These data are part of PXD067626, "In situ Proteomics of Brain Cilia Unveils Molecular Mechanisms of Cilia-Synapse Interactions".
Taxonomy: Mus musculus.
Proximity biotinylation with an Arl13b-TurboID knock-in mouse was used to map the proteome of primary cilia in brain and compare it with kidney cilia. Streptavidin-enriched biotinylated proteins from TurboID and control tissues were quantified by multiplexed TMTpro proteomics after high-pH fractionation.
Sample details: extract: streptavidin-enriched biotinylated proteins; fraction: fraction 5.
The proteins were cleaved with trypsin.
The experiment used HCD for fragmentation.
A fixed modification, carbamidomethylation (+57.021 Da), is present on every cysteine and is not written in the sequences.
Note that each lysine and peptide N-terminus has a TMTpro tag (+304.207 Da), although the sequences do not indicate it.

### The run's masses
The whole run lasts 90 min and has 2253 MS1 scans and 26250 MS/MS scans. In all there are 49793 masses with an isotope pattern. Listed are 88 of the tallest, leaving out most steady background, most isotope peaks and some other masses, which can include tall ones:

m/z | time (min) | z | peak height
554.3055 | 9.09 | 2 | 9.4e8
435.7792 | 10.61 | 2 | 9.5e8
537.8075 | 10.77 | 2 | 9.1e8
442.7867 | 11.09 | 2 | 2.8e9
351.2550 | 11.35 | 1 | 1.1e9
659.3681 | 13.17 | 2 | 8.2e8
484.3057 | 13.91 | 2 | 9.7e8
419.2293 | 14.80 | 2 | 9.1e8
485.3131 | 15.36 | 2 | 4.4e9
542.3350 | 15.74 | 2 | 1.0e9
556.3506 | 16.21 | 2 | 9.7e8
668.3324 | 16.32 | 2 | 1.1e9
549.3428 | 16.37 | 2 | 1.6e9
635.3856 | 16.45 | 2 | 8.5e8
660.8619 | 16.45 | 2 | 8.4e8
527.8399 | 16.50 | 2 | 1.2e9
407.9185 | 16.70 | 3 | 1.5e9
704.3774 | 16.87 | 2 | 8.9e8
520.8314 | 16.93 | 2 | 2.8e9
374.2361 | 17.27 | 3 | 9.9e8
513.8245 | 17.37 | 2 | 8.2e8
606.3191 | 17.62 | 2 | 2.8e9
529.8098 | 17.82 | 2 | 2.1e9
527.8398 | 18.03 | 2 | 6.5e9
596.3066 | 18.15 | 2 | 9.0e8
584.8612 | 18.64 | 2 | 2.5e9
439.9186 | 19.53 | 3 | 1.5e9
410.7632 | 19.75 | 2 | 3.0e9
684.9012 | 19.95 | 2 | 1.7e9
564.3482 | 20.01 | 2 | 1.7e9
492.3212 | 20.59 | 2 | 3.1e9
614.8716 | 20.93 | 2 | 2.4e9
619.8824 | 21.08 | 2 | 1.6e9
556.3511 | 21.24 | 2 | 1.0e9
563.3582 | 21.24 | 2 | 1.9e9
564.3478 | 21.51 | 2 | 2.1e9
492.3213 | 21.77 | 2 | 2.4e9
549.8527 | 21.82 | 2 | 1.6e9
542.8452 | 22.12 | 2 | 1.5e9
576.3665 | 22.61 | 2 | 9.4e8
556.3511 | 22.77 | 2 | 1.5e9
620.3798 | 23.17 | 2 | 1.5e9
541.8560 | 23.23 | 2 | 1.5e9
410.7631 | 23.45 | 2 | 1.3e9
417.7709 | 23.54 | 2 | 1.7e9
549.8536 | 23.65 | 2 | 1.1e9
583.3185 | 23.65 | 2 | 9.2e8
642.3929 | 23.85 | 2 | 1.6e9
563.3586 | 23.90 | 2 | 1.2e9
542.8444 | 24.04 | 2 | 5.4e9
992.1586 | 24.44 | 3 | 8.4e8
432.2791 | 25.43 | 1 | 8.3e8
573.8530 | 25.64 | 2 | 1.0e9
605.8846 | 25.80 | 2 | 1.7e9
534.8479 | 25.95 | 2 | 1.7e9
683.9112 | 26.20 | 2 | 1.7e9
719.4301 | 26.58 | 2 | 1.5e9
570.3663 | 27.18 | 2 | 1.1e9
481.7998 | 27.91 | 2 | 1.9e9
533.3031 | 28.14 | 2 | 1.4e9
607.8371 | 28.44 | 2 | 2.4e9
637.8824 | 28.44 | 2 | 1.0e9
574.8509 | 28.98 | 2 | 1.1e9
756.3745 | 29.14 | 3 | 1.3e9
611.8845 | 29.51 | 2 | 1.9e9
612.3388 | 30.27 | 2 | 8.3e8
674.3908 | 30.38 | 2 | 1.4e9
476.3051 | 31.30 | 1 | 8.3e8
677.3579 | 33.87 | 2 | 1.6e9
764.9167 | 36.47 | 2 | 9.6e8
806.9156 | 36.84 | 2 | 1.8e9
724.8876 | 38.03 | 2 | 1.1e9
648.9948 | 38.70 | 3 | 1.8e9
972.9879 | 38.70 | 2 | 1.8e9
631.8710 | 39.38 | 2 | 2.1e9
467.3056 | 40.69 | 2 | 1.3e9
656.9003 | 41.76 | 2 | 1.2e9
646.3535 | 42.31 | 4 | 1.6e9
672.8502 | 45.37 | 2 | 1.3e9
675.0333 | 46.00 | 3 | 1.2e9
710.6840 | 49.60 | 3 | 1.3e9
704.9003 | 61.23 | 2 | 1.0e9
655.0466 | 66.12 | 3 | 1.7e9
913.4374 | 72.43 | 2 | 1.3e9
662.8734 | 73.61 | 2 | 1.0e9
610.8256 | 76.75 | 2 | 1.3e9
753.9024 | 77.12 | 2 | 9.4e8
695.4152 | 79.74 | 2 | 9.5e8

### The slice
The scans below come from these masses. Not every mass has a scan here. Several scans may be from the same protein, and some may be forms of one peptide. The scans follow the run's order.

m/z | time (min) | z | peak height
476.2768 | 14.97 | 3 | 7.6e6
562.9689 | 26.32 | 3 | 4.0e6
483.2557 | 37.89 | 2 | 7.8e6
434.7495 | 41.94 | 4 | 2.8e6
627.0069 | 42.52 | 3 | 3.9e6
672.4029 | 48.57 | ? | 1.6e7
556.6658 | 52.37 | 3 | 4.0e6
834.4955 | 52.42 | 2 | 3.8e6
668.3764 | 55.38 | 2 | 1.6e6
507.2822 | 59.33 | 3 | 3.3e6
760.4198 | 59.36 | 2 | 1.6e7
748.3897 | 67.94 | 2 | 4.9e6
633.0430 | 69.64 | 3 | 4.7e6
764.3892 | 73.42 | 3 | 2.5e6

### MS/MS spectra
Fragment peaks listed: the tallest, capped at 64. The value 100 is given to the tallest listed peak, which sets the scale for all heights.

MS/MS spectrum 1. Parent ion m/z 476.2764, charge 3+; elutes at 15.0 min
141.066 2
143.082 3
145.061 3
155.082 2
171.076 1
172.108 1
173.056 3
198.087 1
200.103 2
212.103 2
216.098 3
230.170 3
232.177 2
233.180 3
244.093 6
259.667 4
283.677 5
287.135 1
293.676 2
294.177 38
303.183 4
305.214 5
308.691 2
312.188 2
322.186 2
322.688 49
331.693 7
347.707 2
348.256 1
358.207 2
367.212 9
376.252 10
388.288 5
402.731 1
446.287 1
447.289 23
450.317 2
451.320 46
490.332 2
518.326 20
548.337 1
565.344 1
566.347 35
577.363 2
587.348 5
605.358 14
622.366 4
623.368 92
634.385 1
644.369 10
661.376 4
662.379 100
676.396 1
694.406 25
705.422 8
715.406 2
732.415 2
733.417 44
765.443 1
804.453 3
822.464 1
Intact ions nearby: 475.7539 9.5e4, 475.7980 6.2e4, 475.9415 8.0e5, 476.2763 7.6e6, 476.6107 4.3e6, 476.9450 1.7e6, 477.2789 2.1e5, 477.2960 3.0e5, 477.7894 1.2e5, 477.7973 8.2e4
Interpreted peaks: 451.320 is y1, 566.347 is y2, 283.677 is y2++, 623.368 is y3, 312.188 is y3++, 694.406 is y4, 347.707 is y4++, 765.443 is y5, 822.464 is y6, 376.252 is b1, 447.289 is b2, 518.326 is b3, 605.358 is b4, 662.379 is b5, 733.417 is b6, 804.453 is b7, 548.337 is y2-H2O, 303.183 is y3-H2O++, 676.396 is y4-H2O, 402.731 is y6-H2O++, 587.348 is b4-H2O, 644.369 is b5-H2O, 715.406 is b6-H2O, 348.256 is a1, 490.332 is a3, 577.363 is a4, 634.385 is a5, 705.422 is a6, 143.082 is internal AA, 145.061 is internal SG, 173.056 is internal GD, 198.087 is internal ASG-H2O, 200.103 is internal GAA, 216.098 is internal ASG, 244.093 is internal AGD, 287.135 is internal AASG, 305.214 is tag ion
Matches:
1) AAASGAAGDK (confidence 0.99)

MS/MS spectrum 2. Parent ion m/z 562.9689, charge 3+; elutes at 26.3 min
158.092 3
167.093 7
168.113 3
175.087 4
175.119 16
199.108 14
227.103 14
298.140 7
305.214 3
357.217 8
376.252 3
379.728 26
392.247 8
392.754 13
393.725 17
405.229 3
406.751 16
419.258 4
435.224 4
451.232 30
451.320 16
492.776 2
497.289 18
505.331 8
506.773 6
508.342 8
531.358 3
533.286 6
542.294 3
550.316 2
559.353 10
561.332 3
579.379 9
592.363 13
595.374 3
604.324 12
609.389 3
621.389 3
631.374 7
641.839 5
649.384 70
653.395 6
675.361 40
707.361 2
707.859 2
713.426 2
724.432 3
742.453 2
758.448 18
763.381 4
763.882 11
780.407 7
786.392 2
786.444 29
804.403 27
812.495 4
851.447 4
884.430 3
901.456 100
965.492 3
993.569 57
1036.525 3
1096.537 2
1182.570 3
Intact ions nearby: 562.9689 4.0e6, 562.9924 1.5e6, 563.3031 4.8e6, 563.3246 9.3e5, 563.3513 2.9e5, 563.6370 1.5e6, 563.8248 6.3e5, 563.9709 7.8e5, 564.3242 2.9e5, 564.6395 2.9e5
Interpreted peaks: 175.119 is y1, 405.229 is y3, 533.286 is y4, 604.324 is y5, 675.361 is y6, 804.403 is y7, 901.456 is y8, 451.232 is y8++, 1182.570 is y11, 392.247 is b1, 505.331 is b2, 592.363 is b3, 649.384 is b4, 786.444 is b5, 393.725 is b5++, 506.773 is b7++, 542.294 is b8++, 641.839 is b10++, 707.361 is b11++, 158.092 is y1-NH3, 786.392 is y7-H2O, 884.430 is y8-NH3, 631.374 is b4-H2O, 621.389 is a4, 758.448 is a5, 199.108 is internal PE-CO, 227.103 is internal PE, 298.140 is internal PEA, 305.214 is tag ion, 707.859 is b11++ M+1
Matches:
1) SLSGHPEAAQMVR (confidence 0.99)

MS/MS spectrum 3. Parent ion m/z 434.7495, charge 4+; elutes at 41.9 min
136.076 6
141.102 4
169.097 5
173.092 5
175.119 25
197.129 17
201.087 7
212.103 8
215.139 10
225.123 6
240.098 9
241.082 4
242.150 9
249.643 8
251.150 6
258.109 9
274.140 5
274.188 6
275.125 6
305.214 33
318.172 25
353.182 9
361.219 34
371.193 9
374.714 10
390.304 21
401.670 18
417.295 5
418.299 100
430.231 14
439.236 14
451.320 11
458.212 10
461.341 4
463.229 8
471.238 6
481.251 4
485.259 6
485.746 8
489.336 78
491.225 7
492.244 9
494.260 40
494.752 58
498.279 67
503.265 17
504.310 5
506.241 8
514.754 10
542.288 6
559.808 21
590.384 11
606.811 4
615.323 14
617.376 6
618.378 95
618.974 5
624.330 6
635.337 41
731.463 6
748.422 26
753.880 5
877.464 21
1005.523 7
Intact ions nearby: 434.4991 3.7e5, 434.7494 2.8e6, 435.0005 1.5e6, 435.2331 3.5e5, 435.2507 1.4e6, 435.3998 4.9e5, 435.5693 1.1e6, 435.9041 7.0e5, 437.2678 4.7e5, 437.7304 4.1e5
Interpreted peaks: 175.119 is y1, 274.188 is y2, 361.219 is y3, 498.279 is y4, 249.643 is y4++, 635.337 is y5, 318.172 is y5++, 748.422 is y6, 374.714 is y6++, 877.464 is y7, 439.236 is y7++, 1005.523 is y8, 503.265 is y8++, 559.808 is y9++, 624.330 is y10++, 418.299 is b1, 489.336 is b2, 618.378 is b3, 731.463 is b4, 481.251 is y4-NH3, 430.231 is y7-H2O++, 494.260 is y8-H2O++, 494.752 is y8-NH3++, 615.323 is y10-H2O++, 390.304 is a1, 461.341 is a2, 590.384 is a3, 173.092 is internal AE-CO, 201.087 is internal AE, 240.098 is internal QE-H2O, 242.150 is internal IQ, 251.150 is internal LH, 258.109 is internal QE, 275.125 is internal HH, 353.182 is internal EIQ-H2O, 371.193 is internal EIQ, 305.214 is tag ion
Matches:
1) LAEIQELHHSVR (confidence 0.99)

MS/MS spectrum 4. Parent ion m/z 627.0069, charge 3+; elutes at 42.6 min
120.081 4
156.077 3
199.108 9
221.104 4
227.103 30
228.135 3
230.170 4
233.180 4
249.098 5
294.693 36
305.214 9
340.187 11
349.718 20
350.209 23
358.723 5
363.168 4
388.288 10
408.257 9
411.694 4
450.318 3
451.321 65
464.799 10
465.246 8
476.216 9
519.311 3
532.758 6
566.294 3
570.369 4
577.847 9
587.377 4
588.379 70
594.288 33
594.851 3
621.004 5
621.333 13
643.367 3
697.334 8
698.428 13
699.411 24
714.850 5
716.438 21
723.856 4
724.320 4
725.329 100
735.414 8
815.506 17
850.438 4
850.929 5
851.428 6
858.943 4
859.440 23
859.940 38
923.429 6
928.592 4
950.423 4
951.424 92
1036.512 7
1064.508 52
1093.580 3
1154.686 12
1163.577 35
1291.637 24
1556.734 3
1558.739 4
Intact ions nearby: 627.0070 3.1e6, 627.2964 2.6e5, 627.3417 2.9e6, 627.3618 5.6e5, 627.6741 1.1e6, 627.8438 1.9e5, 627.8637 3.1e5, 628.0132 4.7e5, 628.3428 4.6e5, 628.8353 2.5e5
Interpreted peaks: 451.321 is y1, 588.379 is y2, 294.693 is y2++, 716.438 is y3, 358.723 is y3++, 815.506 is y4, 408.257 is y4++, 928.592 is y5, 464.799 is y5++, 1154.686 is y7, 577.847 is y7++, 643.367 is y8++, 465.246 is b1, 594.288 is b2, 725.329 is b3, 951.424 is b5, 1064.508 is b6, 1163.577 is b7, 1291.637 is b8, 714.850 is b9++, 570.369 is y2-H2O, 698.428 is y3-H2O, 699.411 is y3-NH3, 350.209 is y3-NH3++, 566.294 is a2, 697.334 is a3, 923.429 is a5, 1036.512 is a6, 621.004 is precursor-H2O+++, 621.333 is precursor-NH3+++, 199.108 is internal PE-CO, 227.103 is internal PE, 228.135 is internal VQ, 340.187 is internal PEL, 305.214 is tag ion
Matches:
1) CEMPELVQHK (confidence 0.99)

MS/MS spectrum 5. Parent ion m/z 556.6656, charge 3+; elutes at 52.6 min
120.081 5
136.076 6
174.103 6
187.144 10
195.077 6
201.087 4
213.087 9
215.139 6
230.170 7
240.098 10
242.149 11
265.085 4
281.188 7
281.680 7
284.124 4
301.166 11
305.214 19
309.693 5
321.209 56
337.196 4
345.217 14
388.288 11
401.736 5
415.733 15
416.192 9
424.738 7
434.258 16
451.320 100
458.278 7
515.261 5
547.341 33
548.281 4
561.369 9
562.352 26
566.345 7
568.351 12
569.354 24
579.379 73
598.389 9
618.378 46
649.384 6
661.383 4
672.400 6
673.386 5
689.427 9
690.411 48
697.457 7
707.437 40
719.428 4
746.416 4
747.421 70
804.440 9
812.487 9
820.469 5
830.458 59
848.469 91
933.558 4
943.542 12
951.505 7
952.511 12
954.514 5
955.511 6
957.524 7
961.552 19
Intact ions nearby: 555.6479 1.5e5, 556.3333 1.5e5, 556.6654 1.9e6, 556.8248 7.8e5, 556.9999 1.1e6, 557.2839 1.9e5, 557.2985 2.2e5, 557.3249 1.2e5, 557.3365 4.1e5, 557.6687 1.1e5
Interpreted peaks: 451.320 is y1, 579.379 is y2, 707.437 is y3, 434.258 is b1, 547.341 is b2, 618.378 is b3, 747.421 is b4, 848.469 is b5, 961.552 is b6, 561.369 is y2-H2O, 562.352 is y2-NH3, 281.680 is y2-NH3++, 689.427 is y3-H2O, 690.411 is y3-NH3, 830.458 is b5-H2O, 943.542 is b6-H2O, 719.428 is a4, 820.469 is a5, 933.558 is a6, 187.144 is internal TL-CO, 201.087 is internal AE, 215.139 is internal TL, 242.149 is internal LQ, 305.214 is tag ion
Matches:
1) ELAETLQQK (confidence 0.99)

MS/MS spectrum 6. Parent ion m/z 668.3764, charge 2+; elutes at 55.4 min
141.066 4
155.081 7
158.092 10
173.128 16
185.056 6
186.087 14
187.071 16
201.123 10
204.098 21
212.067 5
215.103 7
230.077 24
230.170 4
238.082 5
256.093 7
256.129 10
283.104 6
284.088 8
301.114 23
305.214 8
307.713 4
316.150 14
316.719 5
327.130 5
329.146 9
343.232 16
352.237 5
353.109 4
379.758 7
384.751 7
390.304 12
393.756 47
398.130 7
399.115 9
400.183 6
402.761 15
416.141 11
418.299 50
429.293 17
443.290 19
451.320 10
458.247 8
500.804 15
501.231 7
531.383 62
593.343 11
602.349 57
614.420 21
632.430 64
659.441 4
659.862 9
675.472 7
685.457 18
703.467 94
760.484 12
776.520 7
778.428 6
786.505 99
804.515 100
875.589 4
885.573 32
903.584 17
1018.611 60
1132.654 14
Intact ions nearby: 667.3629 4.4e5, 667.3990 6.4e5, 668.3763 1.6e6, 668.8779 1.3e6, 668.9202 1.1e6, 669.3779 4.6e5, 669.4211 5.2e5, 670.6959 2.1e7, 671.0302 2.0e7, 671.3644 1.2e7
Interpreted peaks: 204.098 is y2, 418.299 is b1, 531.383 is b2, 632.430 is b3, 703.467 is b4, 804.515 is b5, 903.584 is b6, 1018.611 is b7, 1132.654 is b8, 186.087 is y2-H2O, 187.071 is y2-NH3, 301.114 is y3-NH3, 416.141 is y4-NH3, 614.420 is b3-H2O, 685.457 is b4-H2O, 786.505 is b5-H2O, 885.573 is b6-H2O, 390.304 is a1, 675.472 is a4, 776.520 is a5, 875.589 is a6, 659.862 is precursor-NH3++, 173.128 is internal TV-CO, 201.123 is internal TV, 215.103 is internal VD, 230.077 is internal DN, 316.150 is internal TVD, 329.146 is internal VDN, 400.183 is internal VDNA, 305.214 is tag ion
Matches:
1) ILTATVDNAN (confidence 0.99)

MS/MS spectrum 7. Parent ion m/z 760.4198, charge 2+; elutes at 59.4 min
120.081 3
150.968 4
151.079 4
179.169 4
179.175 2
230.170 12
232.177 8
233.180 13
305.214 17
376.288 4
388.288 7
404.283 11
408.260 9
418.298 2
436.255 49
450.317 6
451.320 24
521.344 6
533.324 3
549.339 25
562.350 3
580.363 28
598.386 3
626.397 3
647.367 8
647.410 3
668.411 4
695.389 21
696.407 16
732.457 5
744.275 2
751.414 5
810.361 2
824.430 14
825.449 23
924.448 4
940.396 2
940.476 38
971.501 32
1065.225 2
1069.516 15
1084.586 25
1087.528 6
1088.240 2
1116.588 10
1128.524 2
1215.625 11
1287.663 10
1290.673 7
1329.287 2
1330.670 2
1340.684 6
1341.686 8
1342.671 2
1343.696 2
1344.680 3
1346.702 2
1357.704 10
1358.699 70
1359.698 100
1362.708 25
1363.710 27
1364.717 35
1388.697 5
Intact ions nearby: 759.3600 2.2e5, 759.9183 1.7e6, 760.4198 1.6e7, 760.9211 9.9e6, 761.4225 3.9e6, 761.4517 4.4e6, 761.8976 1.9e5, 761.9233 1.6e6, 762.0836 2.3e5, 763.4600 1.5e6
Interpreted peaks: 451.320 is y1, 580.363 is y2, 695.389 is y3, 824.430 is y4, 971.501 is y5, 1084.586 is y6, 436.255 is b1, 549.339 is b2, 696.407 is b3, 825.449 is b4, 940.476 is b5, 1069.516 is b6, 562.350 is y2-H2O, 408.260 is a1, 521.344 is a2, 668.411 is a3, 751.414 is precursor-H2O++, 120.081 is imm F, 305.214 is tag ion
Matches:
1) MIFEDEK (confidence 0.99)

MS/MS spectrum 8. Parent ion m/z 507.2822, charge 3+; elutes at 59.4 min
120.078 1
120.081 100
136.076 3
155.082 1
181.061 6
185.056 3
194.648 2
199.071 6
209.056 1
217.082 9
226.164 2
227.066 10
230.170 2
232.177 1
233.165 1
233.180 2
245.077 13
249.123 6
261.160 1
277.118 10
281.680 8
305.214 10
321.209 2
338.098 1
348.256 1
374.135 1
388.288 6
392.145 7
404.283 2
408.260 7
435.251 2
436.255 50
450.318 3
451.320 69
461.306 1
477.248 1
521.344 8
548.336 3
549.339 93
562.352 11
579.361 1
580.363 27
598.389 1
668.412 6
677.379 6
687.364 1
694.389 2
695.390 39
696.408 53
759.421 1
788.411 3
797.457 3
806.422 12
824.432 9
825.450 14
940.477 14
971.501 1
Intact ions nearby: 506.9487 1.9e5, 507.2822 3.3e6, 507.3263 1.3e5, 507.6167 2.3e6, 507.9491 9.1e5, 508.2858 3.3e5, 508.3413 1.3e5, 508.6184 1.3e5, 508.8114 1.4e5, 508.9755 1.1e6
Same neutral mass as scan 7, at another charge and at about the same time. Shared peaks include that scan's b3, b4, b5, y1, y2, y3, y4 and y5.
Interpreted peaks: 451.320 is y1, 226.164 is y1++, 580.363 is y2, 695.390 is y3, 824.432 is y4, 971.501 is y5, 436.255 is b1, 549.339 is b2, 696.408 is b3, 825.450 is b4, 940.477 is b5, 562.352 is y2-H2O, 281.680 is y2-H2O++, 677.379 is y3-H2O, 806.422 is y4-H2O, 477.248 is y5-H2O++, 408.260 is a1, 521.344 is a2, 668.412 is a3, 797.457 is a4, 217.082 is internal ED-CO, 227.066 is internal ED-H2O, 233.165 is internal IF-CO, 245.077 is internal ED, 249.123 is internal FE-CO, 261.160 is internal IF, 277.118 is internal FE, 374.135 is internal FED-H2O, 392.145 is internal FED, 120.081 is imm F, 305.214 is tag ion
Matches:
1) MIFEDEK (confidence 0.99)

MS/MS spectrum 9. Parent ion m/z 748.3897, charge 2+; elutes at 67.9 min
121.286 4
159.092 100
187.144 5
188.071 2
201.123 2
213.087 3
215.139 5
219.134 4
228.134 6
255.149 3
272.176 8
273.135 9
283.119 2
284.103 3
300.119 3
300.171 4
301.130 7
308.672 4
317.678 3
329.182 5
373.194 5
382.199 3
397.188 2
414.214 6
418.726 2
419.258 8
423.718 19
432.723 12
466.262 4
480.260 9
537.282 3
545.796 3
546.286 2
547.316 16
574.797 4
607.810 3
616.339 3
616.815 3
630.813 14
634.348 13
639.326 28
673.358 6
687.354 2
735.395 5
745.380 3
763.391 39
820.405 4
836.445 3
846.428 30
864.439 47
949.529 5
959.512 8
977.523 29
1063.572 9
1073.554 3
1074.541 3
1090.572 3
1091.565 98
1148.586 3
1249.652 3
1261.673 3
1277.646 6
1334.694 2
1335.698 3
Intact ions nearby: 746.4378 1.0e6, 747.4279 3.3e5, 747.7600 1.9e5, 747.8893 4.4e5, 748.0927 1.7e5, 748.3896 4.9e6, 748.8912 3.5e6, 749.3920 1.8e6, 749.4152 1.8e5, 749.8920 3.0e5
Interpreted peaks: 219.134 is y2, 419.258 is b1, 547.316 is b2, 634.348 is b3, 763.391 is b4, 864.439 is b5, 977.523 is b6, 1091.565 is b7, 1277.646 is b8, 201.123 is y2-H2O, 616.339 is b3-H2O, 745.380 is b4-H2O, 846.428 is b5-H2O, 959.512 is b6-H2O, 1073.554 is b7-H2O, 1074.541 is b7-NH3, 735.395 is a4, 836.445 is a5, 949.529 is a6, 1063.572 is a7, 1249.652 is a8, 187.144 is internal TL-CO, 215.139 is internal TL, 228.134 is internal LN, 272.176 is internal WL-CO, 273.135 is internal NW-CO, 300.171 is internal WL, 301.130 is internal NW, 329.182 is internal TLN, 414.214 is internal LNW, 159.092 is imm W
Matches:
1) NQSETLNWLS (confidence 0.99)

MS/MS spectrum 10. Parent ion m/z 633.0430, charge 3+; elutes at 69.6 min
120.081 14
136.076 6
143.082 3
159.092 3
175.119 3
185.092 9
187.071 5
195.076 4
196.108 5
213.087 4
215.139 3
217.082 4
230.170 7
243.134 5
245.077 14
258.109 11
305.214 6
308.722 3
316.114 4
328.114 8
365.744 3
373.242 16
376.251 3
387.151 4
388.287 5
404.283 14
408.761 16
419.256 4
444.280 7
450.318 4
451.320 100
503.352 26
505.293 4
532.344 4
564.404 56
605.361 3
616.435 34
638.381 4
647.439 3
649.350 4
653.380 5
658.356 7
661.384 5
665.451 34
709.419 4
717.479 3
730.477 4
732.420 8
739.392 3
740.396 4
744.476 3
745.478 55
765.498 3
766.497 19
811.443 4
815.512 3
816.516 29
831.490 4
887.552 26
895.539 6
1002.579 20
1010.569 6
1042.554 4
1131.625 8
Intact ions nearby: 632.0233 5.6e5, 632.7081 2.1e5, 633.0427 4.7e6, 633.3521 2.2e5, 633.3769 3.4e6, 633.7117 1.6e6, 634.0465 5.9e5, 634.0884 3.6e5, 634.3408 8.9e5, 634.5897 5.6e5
Interpreted peaks: 451.320 is y1, 564.404 is y2, 665.451 is y3, 766.497 is y4, 895.539 is y5, 1010.569 is y6, 404.283 is b1, 503.352 is b2, 616.435 is b3, 745.478 is b4, 816.516 is b5, 887.552 is b6, 1002.579 is b7, 1131.625 is b8, 647.439 is y3-H2O, 717.479 is a4, 143.082 is internal AA, 187.071 is internal AD, 215.139 is internal TL, 217.082 is internal DE-CO, 243.134 is internal LE, 245.077 is internal DE, 258.109 is internal AAD, 316.114 is internal ADE, 387.151 is internal EAAD, 305.214 is tag ion
Matches:
1) VVLEAADETTLK (confidence 0.99)

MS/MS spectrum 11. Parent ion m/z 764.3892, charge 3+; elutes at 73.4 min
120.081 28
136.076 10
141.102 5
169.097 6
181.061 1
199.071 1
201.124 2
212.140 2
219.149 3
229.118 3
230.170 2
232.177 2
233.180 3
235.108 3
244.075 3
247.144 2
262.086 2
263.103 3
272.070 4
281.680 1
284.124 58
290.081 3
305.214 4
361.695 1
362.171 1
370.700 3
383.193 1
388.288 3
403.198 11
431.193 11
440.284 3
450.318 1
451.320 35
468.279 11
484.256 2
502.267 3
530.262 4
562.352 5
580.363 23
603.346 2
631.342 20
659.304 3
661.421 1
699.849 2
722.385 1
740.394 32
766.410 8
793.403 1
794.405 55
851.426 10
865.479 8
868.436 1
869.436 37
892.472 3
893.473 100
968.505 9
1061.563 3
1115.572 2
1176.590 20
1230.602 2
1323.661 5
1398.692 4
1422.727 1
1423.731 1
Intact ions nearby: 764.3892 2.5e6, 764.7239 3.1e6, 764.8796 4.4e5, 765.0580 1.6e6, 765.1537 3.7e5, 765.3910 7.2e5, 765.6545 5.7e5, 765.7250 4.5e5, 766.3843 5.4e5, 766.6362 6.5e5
Interpreted peaks: 451.320 is y1, 580.363 is y2, 740.394 is y3, 370.700 is y3++, 869.436 is y4, 968.505 is y5, 1115.572 is y6, 1230.602 is y7, 1398.692 is y9, 699.849 is y9++, 468.279 is b1, 631.342 is b2, 794.405 is b3, 893.473 is b4, 1061.563 is b6, 1176.590 is b7, 1323.661 is b8, 1422.727 is b9, 562.352 is y2-H2O, 281.680 is y2-H2O++, 722.385 is y3-H2O, 361.695 is y3-H2O++, 851.426 is y4-H2O, 440.284 is a1, 603.346 is a2, 766.410 is a3, 865.479 is a4, 141.102 is internal PA-CO, 169.097 is internal PA, 201.124 is internal VE-CO, 219.149 is internal FV-CO, 229.118 is internal VE, 235.108 is internal DF-CO, 247.144 is internal FV, 262.086 is internal EC-CO, 263.103 is internal DF, 272.070 is internal EC-H2O, 284.124 is internal PAD, 290.081 is internal EC, 362.171 is internal DFV, 383.193 is internal VPAD, 431.193 is internal PADF, 530.262 is internal PADFV, 659.304 is internal PADFVE, 120.081 is imm F, 136.076 is imm Y, 305.214 is tag ion, 1423.731 is b9 M+1
Matches:
1) YYYVPADFVECEK (confidence 0.99)

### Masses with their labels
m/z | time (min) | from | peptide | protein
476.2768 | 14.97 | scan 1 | AAASGAAGDK | Ckap5
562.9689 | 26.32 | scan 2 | SLSGHPEAAQMVR | Ckap5
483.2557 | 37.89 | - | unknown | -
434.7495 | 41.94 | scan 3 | LAEIQELHHSVR | Ccdc22
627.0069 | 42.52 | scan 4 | CEMPELVQHK | Ckap5
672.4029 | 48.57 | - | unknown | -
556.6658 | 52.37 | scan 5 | ELAETLQQK | Ptrhd1
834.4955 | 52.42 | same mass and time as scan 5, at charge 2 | ELAETLQQK | Ptrhd1
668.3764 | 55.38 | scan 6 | ILTATVDNAN | KRT14 of Homo sapiens (or a close relative), a contaminant
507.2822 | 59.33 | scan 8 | MIFEDEK | Ckap5
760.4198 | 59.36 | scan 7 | MIFEDEK | Ckap5
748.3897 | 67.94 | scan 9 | NQSETLNWLS | Ckap5
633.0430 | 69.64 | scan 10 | VVLEAADETTLK | Ptrhd1
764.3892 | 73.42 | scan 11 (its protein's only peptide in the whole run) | YYYVPADFVECEK | Phkb (rests on one peptide)

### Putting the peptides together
- Scans 1, 2, 4, 7, 8 and 9: 5 peptides of Cytoskeleton-associated protein 5 (Ckap5, A2AGT5). These scans cover residues 521-530, 731-740, 792-798, 1469-1481 and 1500-1509 of its 2032 residues.
- Scans 5 and 10: 2 peptides of Putative peptidyl-tRNA hydrolase PTRHD1 (Ptrhd1, D3Z4S3). These scans cover residues 81-101 of its 140 residues.